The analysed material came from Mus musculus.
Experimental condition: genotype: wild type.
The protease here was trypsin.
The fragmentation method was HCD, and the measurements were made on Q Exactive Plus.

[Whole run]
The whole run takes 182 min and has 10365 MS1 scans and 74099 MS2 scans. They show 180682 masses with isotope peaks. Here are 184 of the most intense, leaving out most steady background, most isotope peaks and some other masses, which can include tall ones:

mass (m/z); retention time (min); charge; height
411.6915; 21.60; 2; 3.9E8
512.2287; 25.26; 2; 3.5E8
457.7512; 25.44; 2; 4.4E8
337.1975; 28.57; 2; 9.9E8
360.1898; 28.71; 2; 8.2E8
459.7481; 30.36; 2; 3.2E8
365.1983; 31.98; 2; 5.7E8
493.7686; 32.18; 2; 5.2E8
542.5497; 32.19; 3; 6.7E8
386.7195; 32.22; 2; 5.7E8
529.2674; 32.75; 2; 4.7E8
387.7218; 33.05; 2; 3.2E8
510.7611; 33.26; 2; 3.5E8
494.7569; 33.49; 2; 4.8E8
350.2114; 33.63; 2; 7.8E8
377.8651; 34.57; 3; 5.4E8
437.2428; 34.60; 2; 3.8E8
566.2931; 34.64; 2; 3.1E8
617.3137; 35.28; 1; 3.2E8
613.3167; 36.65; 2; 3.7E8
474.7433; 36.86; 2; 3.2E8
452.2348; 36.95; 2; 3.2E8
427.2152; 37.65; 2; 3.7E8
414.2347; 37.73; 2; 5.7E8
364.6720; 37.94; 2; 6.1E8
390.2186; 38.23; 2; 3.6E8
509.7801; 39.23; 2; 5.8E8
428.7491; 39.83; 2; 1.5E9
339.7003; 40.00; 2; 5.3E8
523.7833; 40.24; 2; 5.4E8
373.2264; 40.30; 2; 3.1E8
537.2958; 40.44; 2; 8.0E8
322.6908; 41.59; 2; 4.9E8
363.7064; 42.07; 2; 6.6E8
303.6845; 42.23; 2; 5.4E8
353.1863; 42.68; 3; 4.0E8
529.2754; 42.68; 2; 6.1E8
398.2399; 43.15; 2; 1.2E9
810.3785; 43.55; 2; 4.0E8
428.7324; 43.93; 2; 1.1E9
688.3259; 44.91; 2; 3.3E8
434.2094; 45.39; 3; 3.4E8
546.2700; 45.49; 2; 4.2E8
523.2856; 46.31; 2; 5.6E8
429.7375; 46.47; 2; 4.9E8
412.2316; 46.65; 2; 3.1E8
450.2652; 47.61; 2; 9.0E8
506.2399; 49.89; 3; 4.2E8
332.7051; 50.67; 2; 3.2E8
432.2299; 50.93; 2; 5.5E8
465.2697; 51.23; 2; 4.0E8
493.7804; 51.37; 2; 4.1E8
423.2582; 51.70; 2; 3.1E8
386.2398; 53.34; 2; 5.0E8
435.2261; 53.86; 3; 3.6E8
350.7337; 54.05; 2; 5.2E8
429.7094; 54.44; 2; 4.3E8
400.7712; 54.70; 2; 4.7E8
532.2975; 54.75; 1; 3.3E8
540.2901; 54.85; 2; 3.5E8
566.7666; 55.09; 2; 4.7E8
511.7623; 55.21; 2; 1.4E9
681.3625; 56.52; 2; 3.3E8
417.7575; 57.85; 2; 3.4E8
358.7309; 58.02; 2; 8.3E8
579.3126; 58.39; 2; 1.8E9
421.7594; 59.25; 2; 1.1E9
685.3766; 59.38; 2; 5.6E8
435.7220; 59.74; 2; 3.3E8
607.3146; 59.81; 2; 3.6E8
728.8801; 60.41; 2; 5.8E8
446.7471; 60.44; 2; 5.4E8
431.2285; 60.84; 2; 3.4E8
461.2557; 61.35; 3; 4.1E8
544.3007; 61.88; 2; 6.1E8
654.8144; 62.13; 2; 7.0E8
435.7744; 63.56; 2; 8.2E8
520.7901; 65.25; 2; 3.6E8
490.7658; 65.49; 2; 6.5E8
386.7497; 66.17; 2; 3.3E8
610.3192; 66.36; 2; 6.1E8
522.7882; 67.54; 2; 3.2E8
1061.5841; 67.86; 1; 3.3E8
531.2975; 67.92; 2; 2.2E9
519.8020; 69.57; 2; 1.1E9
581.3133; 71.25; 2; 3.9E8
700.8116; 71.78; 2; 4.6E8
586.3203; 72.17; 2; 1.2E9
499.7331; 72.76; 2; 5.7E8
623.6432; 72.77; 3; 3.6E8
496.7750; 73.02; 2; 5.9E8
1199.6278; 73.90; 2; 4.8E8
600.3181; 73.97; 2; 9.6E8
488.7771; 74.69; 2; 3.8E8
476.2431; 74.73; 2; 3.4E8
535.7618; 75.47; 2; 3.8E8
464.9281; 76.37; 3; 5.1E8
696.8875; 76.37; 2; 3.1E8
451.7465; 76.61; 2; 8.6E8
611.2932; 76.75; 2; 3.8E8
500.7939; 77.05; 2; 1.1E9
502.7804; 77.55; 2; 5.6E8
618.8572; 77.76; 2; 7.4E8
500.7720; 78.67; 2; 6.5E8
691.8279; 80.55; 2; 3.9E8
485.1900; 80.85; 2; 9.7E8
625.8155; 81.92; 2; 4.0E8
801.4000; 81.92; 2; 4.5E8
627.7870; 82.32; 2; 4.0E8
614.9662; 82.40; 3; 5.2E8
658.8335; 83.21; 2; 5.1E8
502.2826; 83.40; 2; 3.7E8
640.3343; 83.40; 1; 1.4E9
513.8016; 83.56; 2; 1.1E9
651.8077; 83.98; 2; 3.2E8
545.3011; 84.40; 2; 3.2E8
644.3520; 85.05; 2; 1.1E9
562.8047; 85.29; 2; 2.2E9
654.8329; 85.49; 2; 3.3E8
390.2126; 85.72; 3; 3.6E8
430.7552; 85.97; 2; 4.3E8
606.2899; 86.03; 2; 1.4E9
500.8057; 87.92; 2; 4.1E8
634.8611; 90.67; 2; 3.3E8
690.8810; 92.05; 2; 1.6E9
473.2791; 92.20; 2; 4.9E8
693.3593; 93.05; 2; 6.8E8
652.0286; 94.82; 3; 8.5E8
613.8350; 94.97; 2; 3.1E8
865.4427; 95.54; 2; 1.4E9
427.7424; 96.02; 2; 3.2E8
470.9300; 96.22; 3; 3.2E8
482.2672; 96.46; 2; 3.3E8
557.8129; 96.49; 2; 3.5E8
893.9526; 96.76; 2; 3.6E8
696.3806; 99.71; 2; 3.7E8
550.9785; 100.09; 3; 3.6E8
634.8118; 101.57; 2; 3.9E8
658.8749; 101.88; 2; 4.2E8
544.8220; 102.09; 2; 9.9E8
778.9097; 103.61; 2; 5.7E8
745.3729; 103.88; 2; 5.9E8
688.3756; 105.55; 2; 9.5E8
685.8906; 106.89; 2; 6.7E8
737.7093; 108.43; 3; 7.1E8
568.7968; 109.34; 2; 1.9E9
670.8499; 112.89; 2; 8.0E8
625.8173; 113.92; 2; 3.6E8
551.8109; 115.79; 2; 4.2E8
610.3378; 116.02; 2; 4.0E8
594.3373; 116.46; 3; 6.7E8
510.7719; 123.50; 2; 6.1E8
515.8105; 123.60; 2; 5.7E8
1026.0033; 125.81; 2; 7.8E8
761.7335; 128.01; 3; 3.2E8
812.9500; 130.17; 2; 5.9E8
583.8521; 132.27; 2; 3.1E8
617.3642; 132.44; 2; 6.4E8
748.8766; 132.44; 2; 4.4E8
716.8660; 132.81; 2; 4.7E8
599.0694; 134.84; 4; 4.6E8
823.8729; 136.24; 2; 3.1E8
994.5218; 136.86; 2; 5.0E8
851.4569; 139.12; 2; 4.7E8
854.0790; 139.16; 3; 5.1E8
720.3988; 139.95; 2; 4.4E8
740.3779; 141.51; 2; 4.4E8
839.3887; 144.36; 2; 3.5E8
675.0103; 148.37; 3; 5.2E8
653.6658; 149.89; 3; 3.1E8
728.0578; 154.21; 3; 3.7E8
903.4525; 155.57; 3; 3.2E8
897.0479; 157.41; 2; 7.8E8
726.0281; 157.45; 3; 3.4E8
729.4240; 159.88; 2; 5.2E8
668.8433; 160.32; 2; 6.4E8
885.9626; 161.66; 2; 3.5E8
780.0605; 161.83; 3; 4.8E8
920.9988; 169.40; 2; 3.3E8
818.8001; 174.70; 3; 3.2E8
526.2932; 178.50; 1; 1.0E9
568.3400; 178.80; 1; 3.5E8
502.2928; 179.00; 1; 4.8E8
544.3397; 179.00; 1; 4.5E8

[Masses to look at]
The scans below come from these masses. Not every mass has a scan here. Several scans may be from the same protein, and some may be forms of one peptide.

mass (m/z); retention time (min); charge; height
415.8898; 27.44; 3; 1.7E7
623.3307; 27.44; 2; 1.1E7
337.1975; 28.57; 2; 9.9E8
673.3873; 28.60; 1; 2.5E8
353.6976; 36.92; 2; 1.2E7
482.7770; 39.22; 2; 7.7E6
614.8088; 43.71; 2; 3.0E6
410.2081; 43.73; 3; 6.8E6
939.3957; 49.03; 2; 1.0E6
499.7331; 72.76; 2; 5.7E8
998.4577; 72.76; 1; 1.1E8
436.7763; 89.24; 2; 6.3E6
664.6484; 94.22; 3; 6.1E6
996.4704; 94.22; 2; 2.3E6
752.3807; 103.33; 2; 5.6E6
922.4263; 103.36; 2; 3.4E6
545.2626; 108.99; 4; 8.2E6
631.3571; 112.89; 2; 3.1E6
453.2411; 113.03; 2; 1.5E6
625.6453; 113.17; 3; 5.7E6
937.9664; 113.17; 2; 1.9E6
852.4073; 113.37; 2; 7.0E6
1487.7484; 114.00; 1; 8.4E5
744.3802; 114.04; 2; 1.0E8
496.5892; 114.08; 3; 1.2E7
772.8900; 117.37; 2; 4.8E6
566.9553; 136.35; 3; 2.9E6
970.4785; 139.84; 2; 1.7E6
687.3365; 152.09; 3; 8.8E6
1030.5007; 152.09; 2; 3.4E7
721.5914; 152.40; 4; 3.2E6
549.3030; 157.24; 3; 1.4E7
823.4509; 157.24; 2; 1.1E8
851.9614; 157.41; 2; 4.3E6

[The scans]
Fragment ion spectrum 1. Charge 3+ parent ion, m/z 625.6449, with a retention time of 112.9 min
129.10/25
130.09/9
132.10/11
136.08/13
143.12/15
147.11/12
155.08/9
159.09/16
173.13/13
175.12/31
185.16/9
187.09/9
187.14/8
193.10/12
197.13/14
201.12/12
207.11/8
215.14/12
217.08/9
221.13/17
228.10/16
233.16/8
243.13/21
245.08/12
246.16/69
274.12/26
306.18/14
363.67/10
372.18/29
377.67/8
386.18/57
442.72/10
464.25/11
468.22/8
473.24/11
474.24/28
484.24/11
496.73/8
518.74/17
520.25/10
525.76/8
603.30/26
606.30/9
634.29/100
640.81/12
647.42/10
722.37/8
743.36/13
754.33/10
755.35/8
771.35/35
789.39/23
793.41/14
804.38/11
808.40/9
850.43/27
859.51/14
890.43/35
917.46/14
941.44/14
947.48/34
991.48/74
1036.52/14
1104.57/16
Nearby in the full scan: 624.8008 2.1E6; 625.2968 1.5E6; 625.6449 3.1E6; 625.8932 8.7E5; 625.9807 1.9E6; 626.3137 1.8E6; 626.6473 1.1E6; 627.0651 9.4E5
Plausible peptides: {"RDTFNHLTTWLEDAR": 0.99}
Source protein: Ras-related protein Rab-2A (Rab2a, P53994)
Annotated peaks:
175.12 → y1
246.16 → y2
603.30 → y5
789.39 → y6
890.43 → y7
991.48 → y8
1104.57 → y9
520.25 → b4
634.29 → b5
771.35 → b6
386.18 → b6²⁺
442.72 → b7²⁺
743.36 → y12-NH3²⁺
754.33 → b6-NH3
377.67 → b6-NH3²⁺
484.24 → b8-H2O²⁺
606.30 → a5
187.14 → LT-CO internal
197.13 → LT-H2O internal
215.14 → LT internal
217.08 → DT internal
243.13 → LE internal
245.08 → ED internal
159.09 → Imm-W

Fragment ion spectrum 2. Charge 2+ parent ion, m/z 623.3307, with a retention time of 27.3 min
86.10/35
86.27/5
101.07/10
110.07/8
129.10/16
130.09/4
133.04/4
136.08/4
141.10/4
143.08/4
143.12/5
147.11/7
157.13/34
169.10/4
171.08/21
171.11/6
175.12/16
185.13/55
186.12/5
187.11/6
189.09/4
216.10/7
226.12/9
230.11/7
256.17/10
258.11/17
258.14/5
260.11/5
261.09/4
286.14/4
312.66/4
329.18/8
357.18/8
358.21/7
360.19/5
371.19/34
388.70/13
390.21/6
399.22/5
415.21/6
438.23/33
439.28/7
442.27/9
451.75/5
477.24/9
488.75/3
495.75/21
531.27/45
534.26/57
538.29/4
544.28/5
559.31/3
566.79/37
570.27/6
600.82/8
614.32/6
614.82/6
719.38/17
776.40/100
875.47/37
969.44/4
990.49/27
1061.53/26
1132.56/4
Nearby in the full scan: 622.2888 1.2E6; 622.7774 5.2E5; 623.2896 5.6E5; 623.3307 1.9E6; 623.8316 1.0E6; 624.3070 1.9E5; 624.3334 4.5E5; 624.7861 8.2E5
Plausible peptides: {"LAADVGK[+57.0215]GSSQR": 0.90}
Source protein: ADP/ATP translocase 1 (Slc25a4, P48962)
Annotated peaks:
175.12 → y1
390.21 → y3
477.24 → y4
534.26 → y5
719.38 → y6
360.19 → y6²⁺
776.40 → y7
388.70 → y7²⁺
875.47 → y8
438.23 → y8²⁺
990.49 → y9
495.75 → y9²⁺
1061.53 → y10
531.27 → y10²⁺
566.79 → y11²⁺
185.13 → b2
256.17 → b3
371.19 → b4
157.13 → a2
614.32 → parent-H2O²⁺
614.82 → parent-NH3²⁺
143.08 → AA internal
216.10 → SQ internal
258.11 → AAD internal
286.14 → ADV internal
357.18 → AADV internal
86.10 → Imm-L/I
101.07 → Imm-Q

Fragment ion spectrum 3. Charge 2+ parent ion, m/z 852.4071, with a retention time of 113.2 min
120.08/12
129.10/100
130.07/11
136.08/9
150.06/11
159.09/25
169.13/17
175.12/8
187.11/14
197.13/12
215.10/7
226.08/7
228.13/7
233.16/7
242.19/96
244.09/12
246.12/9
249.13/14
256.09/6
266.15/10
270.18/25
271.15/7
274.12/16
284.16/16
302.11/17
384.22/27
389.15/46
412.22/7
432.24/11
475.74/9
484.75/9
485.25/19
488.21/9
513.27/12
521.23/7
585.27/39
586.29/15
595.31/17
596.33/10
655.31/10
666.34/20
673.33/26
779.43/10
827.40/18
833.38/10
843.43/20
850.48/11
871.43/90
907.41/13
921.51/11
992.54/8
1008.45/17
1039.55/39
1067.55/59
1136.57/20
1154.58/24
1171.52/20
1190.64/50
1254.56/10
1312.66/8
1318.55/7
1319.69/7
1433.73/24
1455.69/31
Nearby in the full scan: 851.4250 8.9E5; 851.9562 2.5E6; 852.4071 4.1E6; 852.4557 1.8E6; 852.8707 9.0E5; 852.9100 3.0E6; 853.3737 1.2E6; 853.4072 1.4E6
Plausible peptides: {"NRVDTSPTPVSWDVM": 0.99}
Source protein: NADH dehydrogenase [ubiquinone] 1 beta subcomplex subunit 8, mitochondrial (Ndufb8, Q9D6J5)
Annotated peaks:
150.06 → y1
249.13 → y2
833.38 → y7
271.15 → b2
485.25 → b4
673.33 → b6
871.43 → b8
484.75 → b9²⁺
1067.55 → b10
1154.58 → b11
1455.69 → b13
655.31 → b6-H2O
475.74 → b9-H2O²⁺
1136.57 → b11-H2O
843.43 → a8
1039.55 → a10
266.15 → PVS-H2O internal
284.16 → PVS internal
389.15 → SWD internal
488.21 → VSWD internal
585.27 → PVSWD internal
159.09 → Imm-W

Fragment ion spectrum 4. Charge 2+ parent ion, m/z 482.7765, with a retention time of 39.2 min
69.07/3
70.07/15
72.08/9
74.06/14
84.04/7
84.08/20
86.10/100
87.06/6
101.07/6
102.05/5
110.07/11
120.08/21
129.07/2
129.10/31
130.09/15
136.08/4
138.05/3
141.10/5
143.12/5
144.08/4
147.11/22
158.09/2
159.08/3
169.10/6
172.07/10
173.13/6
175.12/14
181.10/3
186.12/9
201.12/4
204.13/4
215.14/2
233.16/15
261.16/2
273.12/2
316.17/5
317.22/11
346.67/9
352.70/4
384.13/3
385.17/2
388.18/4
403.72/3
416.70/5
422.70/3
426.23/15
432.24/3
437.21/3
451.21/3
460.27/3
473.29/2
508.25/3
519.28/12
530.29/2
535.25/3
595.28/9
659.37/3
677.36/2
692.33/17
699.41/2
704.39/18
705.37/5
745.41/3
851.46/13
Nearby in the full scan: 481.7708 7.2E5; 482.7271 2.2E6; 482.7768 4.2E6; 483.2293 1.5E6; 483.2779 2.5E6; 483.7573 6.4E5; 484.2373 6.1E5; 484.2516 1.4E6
Plausible peptides: {"IFK[+57.0215]SDGLK": 0.75}
Source protein: ADP/ATP translocase 1 (Slc25a4, P48962), if the peptide is right
Annotated peaks:
147.11 → y1
317.22 → y3
432.24 → y4
519.28 → y5
704.39 → y6
352.70 → y6²⁺
851.46 → y7
426.23 → y7²⁺
261.16 → b2
129.10 → y1-H2O
130.09 → y1-NH3
233.16 → a2
388.18 → K[+57.0215]SD internal
535.25 → FK[+57.0215]SD internal
84.08 → Imm-K-NH3
86.10 → Imm-L/I
120.08 → Imm-F

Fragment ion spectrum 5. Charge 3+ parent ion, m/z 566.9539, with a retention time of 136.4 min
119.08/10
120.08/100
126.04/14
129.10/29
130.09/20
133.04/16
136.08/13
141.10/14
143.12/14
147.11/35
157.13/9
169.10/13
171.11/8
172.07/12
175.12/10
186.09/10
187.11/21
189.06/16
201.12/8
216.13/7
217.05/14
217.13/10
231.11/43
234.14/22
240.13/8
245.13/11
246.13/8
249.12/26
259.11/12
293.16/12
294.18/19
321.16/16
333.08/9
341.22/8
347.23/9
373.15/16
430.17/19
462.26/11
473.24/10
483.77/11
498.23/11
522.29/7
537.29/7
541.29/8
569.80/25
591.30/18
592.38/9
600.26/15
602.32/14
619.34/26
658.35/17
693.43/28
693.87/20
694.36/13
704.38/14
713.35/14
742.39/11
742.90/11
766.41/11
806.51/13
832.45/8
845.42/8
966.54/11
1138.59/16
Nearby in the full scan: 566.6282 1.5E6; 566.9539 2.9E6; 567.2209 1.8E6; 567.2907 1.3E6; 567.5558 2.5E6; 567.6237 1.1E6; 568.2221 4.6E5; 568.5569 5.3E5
Plausible peptides: {"EFNGLGDC[+57.0215]LTK[+57.0215]IFK": 0.75}
Source protein: ADP/ATP translocase 1 (Slc25a4, P48962), if the peptide is right
Annotated peaks:
147.11 → y1
294.18 → y2
592.38 → y4
693.43 → y5
806.51 → y6
966.54 → y7
483.77 → y7²⁺
541.29 → y8²⁺
1138.59 → y9
569.80 → y9²⁺
129.10 → y1-H2O
130.09 → y1-NH3
259.11 → b2-H2O
373.15 → b3-H2O
430.17 → b4-H2O
249.12 → a2
333.08 → GDC[+57.0215] internal
120.08 → Imm-F
133.04 → Imm-C(cam)

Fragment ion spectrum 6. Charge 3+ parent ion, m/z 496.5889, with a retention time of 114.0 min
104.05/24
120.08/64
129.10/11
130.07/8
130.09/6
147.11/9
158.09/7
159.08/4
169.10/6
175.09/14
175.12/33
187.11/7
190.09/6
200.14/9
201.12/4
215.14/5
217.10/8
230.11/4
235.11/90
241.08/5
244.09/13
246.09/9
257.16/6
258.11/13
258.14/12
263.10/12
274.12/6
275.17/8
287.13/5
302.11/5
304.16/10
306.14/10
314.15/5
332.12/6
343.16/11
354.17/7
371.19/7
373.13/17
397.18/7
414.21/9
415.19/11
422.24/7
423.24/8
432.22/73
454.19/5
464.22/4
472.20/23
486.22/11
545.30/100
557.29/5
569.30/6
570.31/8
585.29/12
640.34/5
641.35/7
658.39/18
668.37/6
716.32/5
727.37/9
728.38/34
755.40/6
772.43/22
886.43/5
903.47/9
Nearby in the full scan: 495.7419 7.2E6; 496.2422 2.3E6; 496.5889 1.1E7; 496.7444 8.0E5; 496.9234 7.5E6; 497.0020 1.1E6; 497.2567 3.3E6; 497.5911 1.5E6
Plausible peptides: {"VDQEIMNIIQER": 0.99}
Source protein: NADH dehydrogenase [ubiquinone] 1 beta subcomplex subunit 10 (Ndufb10, Q9DCS9)
Annotated peaks:
175.12 → y1
304.16 → y2
432.22 → y3
545.30 → y4
658.39 → y5
772.43 → y6
903.47 → y7
343.16 → b3
472.20 → b4
585.29 → b5
716.32 → b6
158.09 → y1-NH3
287.13 → y2-NH3
414.21 → y3-H2O
415.19 → y3-NH3
641.35 → y5-NH3
755.40 → y6-NH3
886.43 → y7-NH3
454.19 → b4-H2O
187.11 → a2
557.29 → a5
230.11 → QE-CO internal
244.09 → DQ internal
246.09 → MN internal
258.11 → QE internal
371.19 → QEI internal
373.13 → DQE internal
486.22 → DQEI internal
104.05 → Imm-M

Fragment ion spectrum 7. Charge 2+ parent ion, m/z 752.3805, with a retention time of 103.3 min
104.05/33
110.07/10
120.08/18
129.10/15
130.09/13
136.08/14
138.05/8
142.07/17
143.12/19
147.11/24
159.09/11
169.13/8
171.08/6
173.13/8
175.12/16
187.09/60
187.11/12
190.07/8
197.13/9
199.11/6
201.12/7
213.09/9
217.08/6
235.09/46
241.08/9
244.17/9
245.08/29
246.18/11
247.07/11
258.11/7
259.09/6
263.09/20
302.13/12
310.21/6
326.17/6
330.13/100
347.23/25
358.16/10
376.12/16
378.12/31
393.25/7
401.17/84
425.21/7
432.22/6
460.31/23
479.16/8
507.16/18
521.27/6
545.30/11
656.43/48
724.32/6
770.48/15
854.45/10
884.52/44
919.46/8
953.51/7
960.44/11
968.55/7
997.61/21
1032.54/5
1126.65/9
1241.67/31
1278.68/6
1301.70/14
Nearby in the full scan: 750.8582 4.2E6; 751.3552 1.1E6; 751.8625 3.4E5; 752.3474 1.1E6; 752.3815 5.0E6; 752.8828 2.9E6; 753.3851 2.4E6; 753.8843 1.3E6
Relative to scan 6, this peptide measures about 16.00 Da heavier. Recurring here: scan 6's y1, y3 and y4. Shifted by that mass: that scan's y7 to 919.46.
Plausible peptides: {"VDQEIM[+15.9949]NIIQER": 0.90}
Source protein: NADH dehydrogenase [ubiquinone] 1 beta subcomplex subunit 10 (Ndufb10, Q9DCS9)
Annotated peaks:
175.12 → y1
432.22 → y3
545.30 → y4
919.46 → y7
1032.54 → y8
968.55 → y8-CH4SO
187.11 → a2
104.05 → Imm-M

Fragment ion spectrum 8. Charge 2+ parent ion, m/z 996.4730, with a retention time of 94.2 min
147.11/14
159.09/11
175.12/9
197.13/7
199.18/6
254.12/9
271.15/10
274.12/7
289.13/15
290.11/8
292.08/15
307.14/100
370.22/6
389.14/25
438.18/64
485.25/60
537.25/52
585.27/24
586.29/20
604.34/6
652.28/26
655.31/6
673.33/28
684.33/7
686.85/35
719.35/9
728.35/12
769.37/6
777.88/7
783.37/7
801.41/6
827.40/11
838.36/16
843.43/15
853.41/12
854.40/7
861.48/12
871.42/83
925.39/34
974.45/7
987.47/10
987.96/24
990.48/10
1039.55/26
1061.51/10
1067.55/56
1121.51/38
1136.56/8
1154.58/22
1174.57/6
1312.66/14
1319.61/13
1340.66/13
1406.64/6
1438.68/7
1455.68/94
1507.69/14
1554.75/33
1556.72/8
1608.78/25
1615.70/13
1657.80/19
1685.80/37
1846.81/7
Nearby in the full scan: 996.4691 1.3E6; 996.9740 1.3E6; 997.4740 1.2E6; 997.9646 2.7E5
Relative to scan 3, the neutral mass is about 288.13 Da heavier. Recurring here: scan 3's b2, b4, b6, b8, b10, b11 and b13. Shifted by that mass: scan 3's y1 to 438.18 (y3 here), y2 to 537.25 (y4 here), y7 to 1121.51 (y9 here).
Plausible peptides: {"NRVDTSPTPVSWDVMC[+57.0215]K": 0.99}
Source protein: NADH dehydrogenase [ubiquinone] 1 beta subcomplex subunit 8, mitochondrial (Ndufb8, Q9D6J5)
Annotated peaks:
147.11 → y1
307.14 → y2
438.18 → y3
537.25 → y4
652.28 → y5
838.36 → y6
925.39 → y7
1121.51 → y9
1319.61 → y11
1406.64 → y12
1507.69 → y13
271.15 → b2
370.22 → b3
485.25 → b4
586.29 → b5
673.33 → b6
871.42 → b8
1067.55 → b10
1154.58 → b11
1340.66 → b12
1455.68 → b13
728.35 → b13²⁺
1554.75 → b14
777.88 → b14²⁺
1685.80 → b15
289.13 → y2-H2O
290.11 → y2-NH3
254.12 → b2-NH3
655.31 → b6-H2O
853.41 → b8-H2O
854.40 → b8-NH3
1136.56 → b11-H2O
769.37 → b14-NH3²⁺
843.43 → a8
1039.55 → a10
1312.66 → a12
1657.80 → a15
987.47 → parent-H2O²⁺
987.96 → parent-NH3²⁺
197.13 → PV internal
274.12 → SW internal
292.08 → MC[+57.0215] internal
389.14 → SWD internal
585.27 → PVSWD internal
684.33 → PVSWDV internal
159.09 → Imm-W

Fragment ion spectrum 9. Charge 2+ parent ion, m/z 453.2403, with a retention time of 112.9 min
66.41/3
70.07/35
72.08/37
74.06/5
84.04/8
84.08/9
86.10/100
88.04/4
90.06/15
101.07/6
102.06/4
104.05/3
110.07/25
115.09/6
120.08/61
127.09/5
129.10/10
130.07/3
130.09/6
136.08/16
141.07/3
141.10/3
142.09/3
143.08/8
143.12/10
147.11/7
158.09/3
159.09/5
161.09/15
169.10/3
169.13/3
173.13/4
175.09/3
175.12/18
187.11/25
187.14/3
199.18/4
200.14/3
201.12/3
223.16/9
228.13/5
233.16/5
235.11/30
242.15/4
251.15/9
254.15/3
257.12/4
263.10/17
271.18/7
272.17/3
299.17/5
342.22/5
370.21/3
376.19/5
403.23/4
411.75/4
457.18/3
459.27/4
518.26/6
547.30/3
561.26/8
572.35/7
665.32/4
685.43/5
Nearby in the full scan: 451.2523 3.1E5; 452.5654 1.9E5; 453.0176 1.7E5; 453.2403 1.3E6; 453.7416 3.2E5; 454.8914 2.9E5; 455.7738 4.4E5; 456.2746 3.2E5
Plausible peptides: {"DFLAGGIAAA": 0.50}
Source protein: ADP/ATP translocase 1 (Slc25a4, P48962), if the peptide is right
Annotated peaks:
90.06 → y1
161.09 → y2
263.10 → b2
376.19 → b3
561.26 → b6
143.08 → y2-H2O
88.04 → a1
235.11 → a2
228.13 → GGI internal
242.15 → LAG internal
299.17 → LAGG internal
86.10 → Imm-L/I
120.08 → Imm-F

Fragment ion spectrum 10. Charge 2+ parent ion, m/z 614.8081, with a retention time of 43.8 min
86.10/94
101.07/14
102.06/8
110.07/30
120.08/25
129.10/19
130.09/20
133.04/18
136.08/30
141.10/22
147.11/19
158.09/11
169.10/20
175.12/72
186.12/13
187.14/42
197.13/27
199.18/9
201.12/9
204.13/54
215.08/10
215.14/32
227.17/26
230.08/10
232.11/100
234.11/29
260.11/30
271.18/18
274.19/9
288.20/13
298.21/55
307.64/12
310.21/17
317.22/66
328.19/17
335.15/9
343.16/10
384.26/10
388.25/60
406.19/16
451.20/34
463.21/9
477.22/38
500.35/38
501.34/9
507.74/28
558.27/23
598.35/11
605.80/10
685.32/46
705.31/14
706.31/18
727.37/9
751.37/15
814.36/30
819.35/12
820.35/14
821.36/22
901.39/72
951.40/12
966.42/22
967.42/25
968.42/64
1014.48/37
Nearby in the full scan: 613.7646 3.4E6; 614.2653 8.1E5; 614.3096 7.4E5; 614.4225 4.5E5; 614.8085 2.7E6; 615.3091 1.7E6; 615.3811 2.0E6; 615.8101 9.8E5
Plausible peptides: {"LTLSEAHAAC[+57.0215]R": 0.99}
Source protein: Hyaluronan and proteoglycan link protein 2 (Hapln2, Q9ESM3)
Annotated peaks:
175.12 → y1
335.15 → y2
406.19 → y3
477.22 → y4
307.64 → y5²⁺
685.32 → y6
343.16 → y6²⁺
814.36 → y7
901.39 → y8
451.20 → y8²⁺
1014.48 → y9
507.74 → y9²⁺
558.27 → y10²⁺
215.14 → b2
158.09 → y1-NH3
197.13 → b2-H2O
310.21 → b3-H2O
187.14 → a2
605.80 → parent-H2O²⁺
201.12 → LS internal
86.10 → Imm-L/I
102.06 → Imm-E
110.07 → Imm-H
133.04 → Imm-C(cam)
Apparently also in the isolation window: C[+57.0215]VFNGNAGAC[+57.0215]R (2+, m/z 613.26): b2 260.11, y4 463.21, y7 705.31, y8 819.35, y9 966.42

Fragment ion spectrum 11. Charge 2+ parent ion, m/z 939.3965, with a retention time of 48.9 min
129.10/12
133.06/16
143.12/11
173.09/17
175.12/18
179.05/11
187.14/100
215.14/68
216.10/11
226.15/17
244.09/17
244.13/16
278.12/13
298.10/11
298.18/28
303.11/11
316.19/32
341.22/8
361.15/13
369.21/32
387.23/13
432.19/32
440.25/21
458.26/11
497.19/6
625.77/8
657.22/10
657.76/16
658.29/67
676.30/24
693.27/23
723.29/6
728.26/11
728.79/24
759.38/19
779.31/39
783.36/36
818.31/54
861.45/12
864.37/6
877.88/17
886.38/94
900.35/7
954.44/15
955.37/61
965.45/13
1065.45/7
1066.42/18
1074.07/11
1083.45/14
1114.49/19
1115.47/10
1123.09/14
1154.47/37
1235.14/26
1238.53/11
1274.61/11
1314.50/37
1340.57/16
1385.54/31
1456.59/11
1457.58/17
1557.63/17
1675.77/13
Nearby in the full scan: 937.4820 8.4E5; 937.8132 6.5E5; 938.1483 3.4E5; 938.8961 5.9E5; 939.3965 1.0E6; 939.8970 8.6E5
Plausible peptides: unidentified

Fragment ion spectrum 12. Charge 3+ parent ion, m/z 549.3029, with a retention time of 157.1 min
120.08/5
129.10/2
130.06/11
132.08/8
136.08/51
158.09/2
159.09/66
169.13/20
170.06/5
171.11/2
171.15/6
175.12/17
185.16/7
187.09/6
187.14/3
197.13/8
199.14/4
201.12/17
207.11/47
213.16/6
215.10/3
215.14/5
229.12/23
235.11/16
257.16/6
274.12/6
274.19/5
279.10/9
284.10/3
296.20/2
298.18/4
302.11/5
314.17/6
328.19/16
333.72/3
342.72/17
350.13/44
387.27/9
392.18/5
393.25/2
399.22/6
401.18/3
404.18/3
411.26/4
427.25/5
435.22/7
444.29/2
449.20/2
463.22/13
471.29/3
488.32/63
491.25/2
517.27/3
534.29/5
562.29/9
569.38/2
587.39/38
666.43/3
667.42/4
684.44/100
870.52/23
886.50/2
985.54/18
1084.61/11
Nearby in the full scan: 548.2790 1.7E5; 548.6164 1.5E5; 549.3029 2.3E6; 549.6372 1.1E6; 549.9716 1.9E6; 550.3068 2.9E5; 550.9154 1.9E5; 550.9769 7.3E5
Plausible peptides: {"AYDLVVDWPVTLVR": 0.99}
Source protein: NADH dehydrogenase [ubiquinone] 1 beta subcomplex subunit 10 (Ndufb10, Q9DCS9)
Annotated peaks:
175.12 → y1
274.19 → y2
387.27 → y3
488.32 → y4
587.39 → y5
684.44 → y6
342.72 → y6²⁺
870.52 → y7
985.54 → y8
1084.61 → y9
235.11 → b2
350.13 → b3
463.22 → b4
562.29 → b5
158.09 → y1-NH3
257.16 → y2-NH3
471.29 → y4-NH3
666.43 → y6-H2O
667.42 → y6-NH3
333.72 → y6-H2O²⁺
427.25 → y7-NH3²⁺
534.29 → y9-NH3²⁺
207.11 → a2
435.22 → a4
169.13 → PV-CO internal
171.15 → VV-CO internal
185.16 → LV-CO internal
187.14 → TL-CO internal
197.13 → PV internal
199.14 → VV internal
201.12 → VT internal
213.16 → LV internal
215.10 → VD internal
215.14 → TL internal
229.12 → DL internal
274.12 → DW-CO internal
279.10 → YD internal
298.18 → PVT internal
302.11 → DW internal
314.17 → VVD internal
328.19 → DLV internal
392.18 → YDL internal
401.18 → VDW internal
411.26 → PVTL internal
491.25 → YDLV internal
136.08 → Imm-Y
159.09 → Imm-W

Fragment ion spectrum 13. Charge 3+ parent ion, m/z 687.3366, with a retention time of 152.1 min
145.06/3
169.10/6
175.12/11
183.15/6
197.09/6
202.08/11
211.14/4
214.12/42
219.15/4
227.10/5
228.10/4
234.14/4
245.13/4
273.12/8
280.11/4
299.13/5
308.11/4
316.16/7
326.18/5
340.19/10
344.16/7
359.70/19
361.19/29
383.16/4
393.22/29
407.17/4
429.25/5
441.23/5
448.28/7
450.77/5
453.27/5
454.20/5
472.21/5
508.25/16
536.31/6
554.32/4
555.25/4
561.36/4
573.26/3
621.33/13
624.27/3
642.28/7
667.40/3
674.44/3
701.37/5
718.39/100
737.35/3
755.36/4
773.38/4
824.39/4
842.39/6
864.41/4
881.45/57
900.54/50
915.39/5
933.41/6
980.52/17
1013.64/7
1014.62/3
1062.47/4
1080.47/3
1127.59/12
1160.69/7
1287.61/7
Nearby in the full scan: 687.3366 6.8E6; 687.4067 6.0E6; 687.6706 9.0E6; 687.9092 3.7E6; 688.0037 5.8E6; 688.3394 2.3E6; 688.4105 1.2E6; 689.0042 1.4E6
Plausible peptides: {"SGGAAGATSLC[+57.0215]FVYPLDFAR": 0.99}
Source protein: ADP/ATP translocase 1 (Slc25a4, P48962) (or a close relative)
Annotated peaks:
175.12 → y1
393.22 → y3
508.25 → y4
621.33 → y5
718.39 → y6
359.70 → y6²⁺
881.45 → y7
441.23 → y7²⁺
980.52 → y8
1127.59 → y9
1287.61 → y10
145.06 → b2
202.08 → b3
273.12 → b4
344.16 → b5
472.21 → b7
573.26 → b8
773.38 → b10
933.41 → b11
1080.47 → b12
701.37 → y6-NH3
383.16 → b6-H2O
454.20 → b7-H2O
555.25 → b8-H2O
642.28 → b9-H2O
755.36 → b10-H2O
915.39 → b11-H2O
1062.47 → b12-H2O
183.15 → PL-CO internal
211.14 → PL internal
280.11 → C[+57.0215]F-CO internal
308.11 → C[+57.0215]F internal
407.17 → C[+57.0215]FV internal

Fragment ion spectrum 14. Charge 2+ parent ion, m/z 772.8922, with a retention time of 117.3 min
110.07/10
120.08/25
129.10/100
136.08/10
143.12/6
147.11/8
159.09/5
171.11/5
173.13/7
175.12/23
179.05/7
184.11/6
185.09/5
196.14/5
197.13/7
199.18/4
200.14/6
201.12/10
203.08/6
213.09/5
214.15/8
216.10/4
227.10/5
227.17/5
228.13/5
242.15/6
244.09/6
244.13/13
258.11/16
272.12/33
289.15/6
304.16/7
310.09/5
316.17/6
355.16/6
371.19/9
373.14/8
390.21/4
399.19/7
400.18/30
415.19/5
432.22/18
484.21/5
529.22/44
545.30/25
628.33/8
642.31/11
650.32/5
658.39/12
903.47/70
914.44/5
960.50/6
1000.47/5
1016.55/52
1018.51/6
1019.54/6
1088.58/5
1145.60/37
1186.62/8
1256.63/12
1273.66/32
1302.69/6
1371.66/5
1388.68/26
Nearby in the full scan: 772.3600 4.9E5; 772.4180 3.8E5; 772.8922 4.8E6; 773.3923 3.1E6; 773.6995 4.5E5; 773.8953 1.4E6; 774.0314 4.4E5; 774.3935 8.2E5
Against scan 6, the neutral mass is about 57.02 Da heavier. The peaks in common include that scan's y1, y2, y3, y4, y5 and y7. Moved by the same mass: scan 6's b3 to 400.18, b4 to 529.22, b5 to 642.31.
Plausible peptides: {"[+57.0215]-VDQEIMNIIQER": 0.90}
Source protein: NADH dehydrogenase [ubiquinone] 1 beta subcomplex subunit 10 (Ndufb10, Q9DCS9)
Annotated peaks:
175.12 → y1
304.16 → y2
432.22 → y3
545.30 → y4
658.39 → y5
903.47 → y7
1016.55 → y8
1145.60 → y9
1273.66 → y10
1388.68 → y11
272.12 → b2
400.18 → b3
529.22 → b4
642.31 → b5
1000.47 → b8
415.19 → y3-NH3
1256.63 → y10-NH3
628.33 → y10-H2O²⁺
1371.66 → y11-NH3
129.10 → a1
244.13 → a2
199.18 → II-CO internal
200.14 → NI-CO internal
214.15 → IQ-CO internal
216.10 → DQ-CO internal
227.17 → II internal
228.13 → NI internal
242.15 → IQ internal
244.09 → DQ internal
258.11 → QE internal
371.19 → QEI internal
373.14 → DQE internal

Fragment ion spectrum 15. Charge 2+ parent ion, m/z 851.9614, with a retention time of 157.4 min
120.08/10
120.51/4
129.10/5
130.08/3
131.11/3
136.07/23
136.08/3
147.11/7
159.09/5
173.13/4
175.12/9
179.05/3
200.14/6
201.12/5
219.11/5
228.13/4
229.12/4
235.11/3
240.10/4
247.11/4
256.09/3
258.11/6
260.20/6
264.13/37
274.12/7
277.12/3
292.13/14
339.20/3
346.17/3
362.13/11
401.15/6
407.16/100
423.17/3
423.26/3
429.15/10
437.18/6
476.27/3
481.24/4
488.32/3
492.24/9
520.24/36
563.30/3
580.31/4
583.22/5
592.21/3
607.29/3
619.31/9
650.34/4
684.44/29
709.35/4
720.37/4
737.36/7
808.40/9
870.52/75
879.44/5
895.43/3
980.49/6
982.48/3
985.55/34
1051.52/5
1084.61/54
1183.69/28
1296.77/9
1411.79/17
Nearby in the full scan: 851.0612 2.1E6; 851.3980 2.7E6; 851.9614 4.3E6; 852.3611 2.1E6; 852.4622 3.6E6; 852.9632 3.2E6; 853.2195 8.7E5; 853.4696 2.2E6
Relative to scan 12, this peptide measures about 57.02 Da heavier. Recurring here: that scan's y1, y4, y6, y7, y8 and y9. Moved by the same mass: scan 12's b2 to 292.13, b3 to 407.16, b4 to 520.24, b5 to 619.31.
Plausible peptides: {"[+57.0215]-AYDLVVDWPVTLVR": 0.70}
Source protein: NADH dehydrogenase [ubiquinone] 1 beta subcomplex subunit 10 (Ndufb10, Q9DCS9), if the peptide is right
Annotated peaks:
175.12 → y1
488.32 → y4
684.44 → y6
870.52 → y7
985.55 → y8
1084.61 → y9
1183.69 → y10
1296.77 → y11
1411.79 → y12
292.13 → b2
407.16 → b3
520.24 → b4
619.31 → b5
264.13 → a2
492.24 → a4
173.13 → VT-CO internal
201.12 → VT internal
229.12 → DL internal

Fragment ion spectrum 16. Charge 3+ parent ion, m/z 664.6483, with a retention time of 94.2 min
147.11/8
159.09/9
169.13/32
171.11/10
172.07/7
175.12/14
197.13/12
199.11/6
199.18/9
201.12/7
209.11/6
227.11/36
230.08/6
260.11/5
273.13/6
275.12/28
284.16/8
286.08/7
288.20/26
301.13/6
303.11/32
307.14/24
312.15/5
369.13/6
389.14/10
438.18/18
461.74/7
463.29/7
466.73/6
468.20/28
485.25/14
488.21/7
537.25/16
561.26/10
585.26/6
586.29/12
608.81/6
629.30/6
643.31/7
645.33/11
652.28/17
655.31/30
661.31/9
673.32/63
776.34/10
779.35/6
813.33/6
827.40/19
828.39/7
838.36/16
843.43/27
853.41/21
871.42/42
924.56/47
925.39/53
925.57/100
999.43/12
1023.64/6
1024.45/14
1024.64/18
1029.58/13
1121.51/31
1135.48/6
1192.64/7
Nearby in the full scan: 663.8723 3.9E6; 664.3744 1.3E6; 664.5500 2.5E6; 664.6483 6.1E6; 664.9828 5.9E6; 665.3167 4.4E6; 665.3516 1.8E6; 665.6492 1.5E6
The same neutral mass as scan 8, in a different charge state and at about the same time. Shared peaks include scan 8's y1, y2, y3, y4, y5, y6, y7 and y9.
Plausible peptides: {"NRVDTSPTPVSWDVMC[+57.0215]K": 0.99}
Source protein: NADH dehydrogenase [ubiquinone] 1 beta subcomplex subunit 8, mitochondrial (Ndufb8, Q9D6J5)
Annotated peaks:
147.11 → y1
307.14 → y2
438.18 → y3
537.25 → y4
652.28 → y5
838.36 → y6
925.39 → y7
1024.45 → y8
1121.51 → y9
561.26 → y9²⁺
586.29 → b5
673.32 → b6
871.42 → b8
655.31 → b6-H2O
853.41 → b8-H2O
645.33 → a6
843.43 → a8
284.16 → PVS internal
389.14 → SWD internal
488.21 → VSWD internal
159.09 → Imm-W

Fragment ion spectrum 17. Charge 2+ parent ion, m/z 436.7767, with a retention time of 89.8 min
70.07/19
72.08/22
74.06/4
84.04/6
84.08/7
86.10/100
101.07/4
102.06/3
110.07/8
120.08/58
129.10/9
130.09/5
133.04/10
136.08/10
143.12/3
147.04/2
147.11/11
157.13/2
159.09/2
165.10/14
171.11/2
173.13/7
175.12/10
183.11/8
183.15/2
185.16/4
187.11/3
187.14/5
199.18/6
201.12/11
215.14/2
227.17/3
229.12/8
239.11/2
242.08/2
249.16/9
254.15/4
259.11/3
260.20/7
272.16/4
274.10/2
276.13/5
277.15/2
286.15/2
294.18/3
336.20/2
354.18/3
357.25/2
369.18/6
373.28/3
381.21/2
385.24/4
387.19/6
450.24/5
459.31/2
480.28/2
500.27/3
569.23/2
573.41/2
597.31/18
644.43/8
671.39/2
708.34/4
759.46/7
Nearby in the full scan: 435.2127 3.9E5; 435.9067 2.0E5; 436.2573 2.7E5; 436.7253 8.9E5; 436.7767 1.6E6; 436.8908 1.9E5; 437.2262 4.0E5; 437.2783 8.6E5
Plausible peptides: {"LDASLIIK": 0.99}
Source protein: Hyaluronan and proteoglycan link protein 2 (Hapln2, Q9ESM3)
Annotated peaks:
147.11 → y1
260.20 → y2
373.28 → y3
644.43 → y6
759.46 → y7
229.12 → b2
387.19 → b4
500.27 → b5
129.10 → y1-H2O
130.09 → y1-NH3
369.18 → b4-H2O
201.12 → a2
272.16 → a3
385.24 → ASLI internal
84.08 → Imm-K-NH3
86.10 → Imm-L/I

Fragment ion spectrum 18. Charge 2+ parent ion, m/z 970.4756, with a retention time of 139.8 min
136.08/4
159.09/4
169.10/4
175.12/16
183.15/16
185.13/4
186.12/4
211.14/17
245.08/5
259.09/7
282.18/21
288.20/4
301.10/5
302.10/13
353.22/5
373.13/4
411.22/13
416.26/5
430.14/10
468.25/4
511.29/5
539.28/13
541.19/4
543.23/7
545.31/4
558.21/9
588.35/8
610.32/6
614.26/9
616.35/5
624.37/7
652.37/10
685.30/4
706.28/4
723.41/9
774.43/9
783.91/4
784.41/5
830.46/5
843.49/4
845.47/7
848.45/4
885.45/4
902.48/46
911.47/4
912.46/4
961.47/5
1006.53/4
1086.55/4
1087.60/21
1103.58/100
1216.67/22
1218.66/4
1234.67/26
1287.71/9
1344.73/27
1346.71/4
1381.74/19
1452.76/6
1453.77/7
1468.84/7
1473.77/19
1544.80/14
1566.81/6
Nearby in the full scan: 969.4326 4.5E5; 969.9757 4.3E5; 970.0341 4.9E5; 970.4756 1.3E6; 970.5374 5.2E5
Plausible peptides: {"DEGANAFFK[+58.0055]GAWSNVLR": 0.40}
Source protein: ADP/ATP translocase 1 (Slc25a4, P48962), if the peptide is right
Annotated peaks:
175.12 → y1
288.20 → y2
588.35 → y5
774.43 → y6
845.47 → y7
902.48 → y8
1453.77 → y12
784.41 → y13²⁺
245.08 → b2
302.10 → b3
373.13 → b4
558.21 → b6
885.45 → y8-NH3
541.19 → b6-NH3
961.47 → parent-H2O²⁺
159.09 → Imm-W

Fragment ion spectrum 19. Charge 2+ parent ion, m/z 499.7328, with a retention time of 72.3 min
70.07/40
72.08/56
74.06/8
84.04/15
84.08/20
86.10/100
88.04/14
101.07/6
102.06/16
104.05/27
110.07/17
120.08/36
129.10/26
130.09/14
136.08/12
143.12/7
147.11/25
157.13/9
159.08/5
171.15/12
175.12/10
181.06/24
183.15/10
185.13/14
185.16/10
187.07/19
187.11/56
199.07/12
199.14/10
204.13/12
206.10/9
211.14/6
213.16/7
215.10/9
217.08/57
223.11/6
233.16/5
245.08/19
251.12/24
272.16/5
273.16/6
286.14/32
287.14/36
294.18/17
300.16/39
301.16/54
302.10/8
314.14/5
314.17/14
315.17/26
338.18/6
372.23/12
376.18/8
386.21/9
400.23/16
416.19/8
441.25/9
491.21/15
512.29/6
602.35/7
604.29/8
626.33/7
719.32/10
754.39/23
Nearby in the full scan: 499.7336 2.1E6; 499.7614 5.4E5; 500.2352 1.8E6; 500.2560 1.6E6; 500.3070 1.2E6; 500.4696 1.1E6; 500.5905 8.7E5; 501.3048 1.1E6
Plausible peptides: {"DEGANAFFK": 0.99}
Source protein: ADP/ATP translocase 1 (Slc25a4, P48962)
Annotated peaks:
147.11 → y1
294.18 → y2
441.25 → y3
512.29 → y4
626.33 → y5
754.39 → y7
245.08 → b2
302.10 → b3
129.10 → y1-H2O
130.09 → y1-NH3
88.04 → a1
217.08 → a2
314.14 → GANA internal
84.04 → Imm-E-H2O
84.08 → Imm-K-NH3
102.06 → Imm-E
120.08 → Imm-F

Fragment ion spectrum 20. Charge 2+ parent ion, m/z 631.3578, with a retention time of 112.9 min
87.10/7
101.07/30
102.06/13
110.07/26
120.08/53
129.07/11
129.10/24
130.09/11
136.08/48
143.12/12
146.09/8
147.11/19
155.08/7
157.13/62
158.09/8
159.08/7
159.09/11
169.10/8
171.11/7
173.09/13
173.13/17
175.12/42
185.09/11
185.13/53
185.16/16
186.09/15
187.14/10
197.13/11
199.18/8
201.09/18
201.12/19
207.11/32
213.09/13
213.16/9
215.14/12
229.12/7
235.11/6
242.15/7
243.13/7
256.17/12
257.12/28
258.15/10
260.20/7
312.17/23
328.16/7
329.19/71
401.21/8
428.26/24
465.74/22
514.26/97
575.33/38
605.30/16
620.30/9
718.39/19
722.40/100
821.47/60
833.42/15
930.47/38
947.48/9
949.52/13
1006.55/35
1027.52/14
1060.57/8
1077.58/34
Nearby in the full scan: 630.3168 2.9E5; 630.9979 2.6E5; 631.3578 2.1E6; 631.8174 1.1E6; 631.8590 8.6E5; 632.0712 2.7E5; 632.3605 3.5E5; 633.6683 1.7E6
Plausible peptides: {"ALAGQVFFVPGR": 0.99}
Source protein: Hyaluronan and proteoglycan link protein 2 (Hapln2, Q9ESM3)
Annotated peaks:
175.12 → y1
329.19 → y3
428.26 → y4
575.33 → y5
722.40 → y6
821.47 → y7
949.52 → y8
1006.55 → y9
1077.58 → y10
185.13 → b2
256.17 → b3
158.09 → y1-NH3
312.17 → y3-NH3
157.13 → a2
129.07 → AG internal
155.08 → PG internal
186.09 → GQ internal
197.13 → VP internal
242.15 → LAG internal
257.12 → AGQ internal
101.07 → Imm-Q
120.08 → Imm-F

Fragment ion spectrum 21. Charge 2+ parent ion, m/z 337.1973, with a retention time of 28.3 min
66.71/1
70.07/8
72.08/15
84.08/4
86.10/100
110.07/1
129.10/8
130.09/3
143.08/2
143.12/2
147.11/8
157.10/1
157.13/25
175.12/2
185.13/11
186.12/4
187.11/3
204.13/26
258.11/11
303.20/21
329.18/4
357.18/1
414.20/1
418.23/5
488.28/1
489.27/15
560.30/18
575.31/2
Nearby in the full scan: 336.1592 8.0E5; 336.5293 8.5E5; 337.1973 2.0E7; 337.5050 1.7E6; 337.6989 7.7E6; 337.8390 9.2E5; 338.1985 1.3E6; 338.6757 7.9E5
Against scan 2, the neutral mass is about 572.27 Da lighter. Recurring here: that scan's b2. Moved by the same mass: that scan's y6 to 147.11 (y1 here), y7 to 204.13 (y2 here), y8 to 303.20 (y3 here), y9 to 418.23 (y4 here), y10 to 489.27 (y5 here).
Plausible peptides: {"LAADVGK": 0.99}
Source protein: ADP/ATP translocase 1 (Slc25a4, P48962) (or a close relative)
Annotated peaks:
147.11 → y1
204.13 → y2
303.20 → y3
418.23 → y4
489.27 → y5
560.30 → y6
185.13 → b2
129.10 → y1-H2O
130.09 → y1-NH3
186.12 → y2-H2O
187.11 → y2-NH3
157.13 → a2
143.08 → AA internal
157.10 → VG internal
258.11 → AAD internal
357.18 → AADV internal
72.08 → Imm-V
84.08 → Imm-K-NH3
86.10 → Imm-L/I

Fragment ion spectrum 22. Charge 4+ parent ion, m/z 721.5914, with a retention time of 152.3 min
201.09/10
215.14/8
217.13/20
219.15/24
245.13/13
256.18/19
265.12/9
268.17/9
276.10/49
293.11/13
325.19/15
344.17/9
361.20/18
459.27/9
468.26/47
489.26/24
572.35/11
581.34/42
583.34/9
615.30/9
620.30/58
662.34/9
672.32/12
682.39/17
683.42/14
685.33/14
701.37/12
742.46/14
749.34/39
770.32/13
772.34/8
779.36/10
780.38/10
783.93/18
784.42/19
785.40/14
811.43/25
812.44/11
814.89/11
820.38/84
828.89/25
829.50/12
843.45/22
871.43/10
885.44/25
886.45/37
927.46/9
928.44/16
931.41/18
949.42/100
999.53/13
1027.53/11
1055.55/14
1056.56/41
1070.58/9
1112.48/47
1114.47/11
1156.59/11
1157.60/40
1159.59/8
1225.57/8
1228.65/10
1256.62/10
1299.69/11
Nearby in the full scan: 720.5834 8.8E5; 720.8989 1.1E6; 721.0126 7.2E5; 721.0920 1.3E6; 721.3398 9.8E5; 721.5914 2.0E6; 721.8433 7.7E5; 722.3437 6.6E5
Plausible peptides: {"RVPDITECKEGDVLCIYEAEMQWR": 0.99}
Source protein: NADH dehydrogenase [ubiquinone] 1 beta subcomplex subunit 10 (Ndufb10, Q9DCS9)
Annotated peaks:
361.20 → y2
489.26 → y3
245.13 → y3²⁺
620.30 → y4
749.34 → y5
820.38 → y6
949.42 → y7
1112.48 → y8
1225.57 → y9
256.18 → b2
468.26 → b4
581.34 → b5
682.39 → b6
811.43 → b7
672.32 → b12²⁺
886.45 → b16²⁺
344.17 → y2-NH3
931.41 → y7-H2O
201.09 → EA internal
215.14 → IT internal
265.12 → YE-CO internal
293.11 → YE internal

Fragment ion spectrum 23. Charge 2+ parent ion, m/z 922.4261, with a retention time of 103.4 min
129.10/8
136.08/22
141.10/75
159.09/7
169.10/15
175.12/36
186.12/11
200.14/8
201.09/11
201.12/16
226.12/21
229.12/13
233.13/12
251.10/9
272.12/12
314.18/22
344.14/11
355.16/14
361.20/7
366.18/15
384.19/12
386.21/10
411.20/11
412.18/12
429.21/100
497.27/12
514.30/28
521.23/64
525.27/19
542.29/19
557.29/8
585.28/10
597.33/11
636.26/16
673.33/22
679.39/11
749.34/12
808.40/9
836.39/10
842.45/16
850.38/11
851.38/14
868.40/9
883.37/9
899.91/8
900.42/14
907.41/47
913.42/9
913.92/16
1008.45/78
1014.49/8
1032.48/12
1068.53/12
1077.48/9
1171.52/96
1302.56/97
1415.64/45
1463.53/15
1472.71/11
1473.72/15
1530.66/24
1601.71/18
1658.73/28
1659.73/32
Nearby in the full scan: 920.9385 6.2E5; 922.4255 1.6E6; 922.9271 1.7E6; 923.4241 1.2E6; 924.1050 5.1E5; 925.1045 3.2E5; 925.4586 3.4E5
Plausible peptides: {"[+57.0215]-KGADIMYTGTLDC[+57.0215]WR": 0.90}
Source protein: ADP/ATP translocase 1 (Slc25a4, P48962)
Annotated peaks:
175.12 → y1
361.20 → y2
521.23 → y3
636.26 → y4
749.34 → y5
850.38 → y6
907.41 → y7
1008.45 → y8
1171.52 → y9
1302.56 → y10
1415.64 → y11
1530.66 → y12
1601.71 → y13
1658.73 → y14
186.12 → b1
314.18 → b3
429.21 → b4
542.29 → b5
673.33 → b6
836.39 → b7
226.12 → b2-NH3
411.20 → b4-H2O
412.18 → b4-NH3
525.27 → b5-NH3
514.30 → a5
808.40 → a7
913.42 → parent-H2O²⁺
201.12 → DI-CO internal
229.12 → DI internal
136.08 → Imm-Y
159.09 → Imm-W
913.92 → parent-H2O²⁺ isotope
1659.73 → y14 isotope

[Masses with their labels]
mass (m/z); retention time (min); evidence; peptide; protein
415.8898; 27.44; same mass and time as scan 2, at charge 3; LAADVGK[+57.0215]GSSQR; Slc25a4
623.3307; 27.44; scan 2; LAADVGK[+57.0215]GSSQR; Slc25a4
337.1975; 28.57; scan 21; LAADVGK; Slc25a4 (or a close relative)
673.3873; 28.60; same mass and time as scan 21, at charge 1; LAADVGK; Slc25a4 (or a close relative)
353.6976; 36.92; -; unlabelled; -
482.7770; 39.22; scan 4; IFK[+57.0215]SDGLK (uncertain); Slc25a4, if the peptide is right
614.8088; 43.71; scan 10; LTLSEAHAAC[+57.0215]R; Hapln2
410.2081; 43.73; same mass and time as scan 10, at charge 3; LTLSEAHAAC[+57.0215]R; Hapln2
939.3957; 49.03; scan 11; unlabelled; -
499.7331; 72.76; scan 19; DEGANAFFK; Slc25a4
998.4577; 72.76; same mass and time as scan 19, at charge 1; DEGANAFFK; Slc25a4
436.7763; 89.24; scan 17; LDASLIIK; Hapln2
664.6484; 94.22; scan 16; NRVDTSPTPVSWDVMC[+57.0215]K; Ndufb8
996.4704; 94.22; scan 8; NRVDTSPTPVSWDVMC[+57.0215]K; Ndufb8
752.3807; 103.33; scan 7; VDQEIM[+15.9949]NIIQER; Ndufb10
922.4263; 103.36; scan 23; [+57.0215]-KGADIMYTGTLDC[+57.0215]WR; Slc25a4
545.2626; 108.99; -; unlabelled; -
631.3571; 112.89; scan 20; ALAGQVFFVPGR; Hapln2
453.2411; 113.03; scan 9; DFLAGGIAAA (uncertain); Slc25a4, if the peptide is right
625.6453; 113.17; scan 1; RDTFNHLTTWLEDAR; Rab2a
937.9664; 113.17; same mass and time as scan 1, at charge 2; RDTFNHLTTWLEDAR; Rab2a
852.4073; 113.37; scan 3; NRVDTSPTPVSWDVM; Ndufb8
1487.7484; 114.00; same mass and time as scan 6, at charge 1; VDQEIMNIIQER; Ndufb10
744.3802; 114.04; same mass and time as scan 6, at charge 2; VDQEIMNIIQER; Ndufb10
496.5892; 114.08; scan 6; VDQEIMNIIQER; Ndufb10
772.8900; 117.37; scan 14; [+57.0215]-VDQEIMNIIQER; Ndufb10
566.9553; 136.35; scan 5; EFNGLGDC[+57.0215]LTK[+57.0215]IFK (uncertain); Slc25a4, if the peptide is right
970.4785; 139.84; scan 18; DEGANAFFK[+58.0055]GAWSNVLR (only a guess); Slc25a4, if the peptide is right
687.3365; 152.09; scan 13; SGGAAGATSLC[+57.0215]FVYPLDFAR; Slc25a4 (or a close relative)
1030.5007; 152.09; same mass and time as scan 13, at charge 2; SGGAAGATSLC[+57.0215]FVYPLDFAR; Slc25a4 (or a close relative)
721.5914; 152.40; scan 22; RVPDITECKEGDVLCIYEAEMQWR; Ndufb10
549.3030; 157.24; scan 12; AYDLVVDWPVTLVR; Ndufb10
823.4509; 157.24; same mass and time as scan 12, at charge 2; AYDLVVDWPVTLVR; Ndufb10
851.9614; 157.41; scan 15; [+57.0215]-AYDLVVDWPVTLVR (uncertain); Ndufb10, if the peptide is right

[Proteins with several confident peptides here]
- Scans 2, 13, 19, 21 and 23: 5 peptides of ADP/ATP translocase 1 (Slc25a4, P48962). These scans cover residues 119-138, 141-152, 245-259 and 264-272 of its 298 residues. 2 of the peptides could also come from a close relative. Scans 4, 5, 9 and 18 may belong here too.
- Scans 3, 8 and 16: 2 peptides of NADH dehydrogenase [ubiquinone] 1 beta subcomplex subunit 8, mitochondrial (Ndufb8, Q9D6J5). These scans cover residues 115-131 of its 186 residues.
- Scans 6, 7, 12, 14 and 22: 3 peptides of NADH dehydrogenase [ubiquinone] 1 beta subcomplex subunit 10 (Ndufb10, Q9DCS9). These scans cover residues 36-49, 70-93 and 98-109 of its 176 residues. Scan 15 may belong here too.
- Scans 10, 17 and 20: 3 peptides of Hyaluronan and proteoglycan link protein 2 (Hapln2, Q9ESM3). These scans cover residues 110-117 and 245-267 of its 341 residues.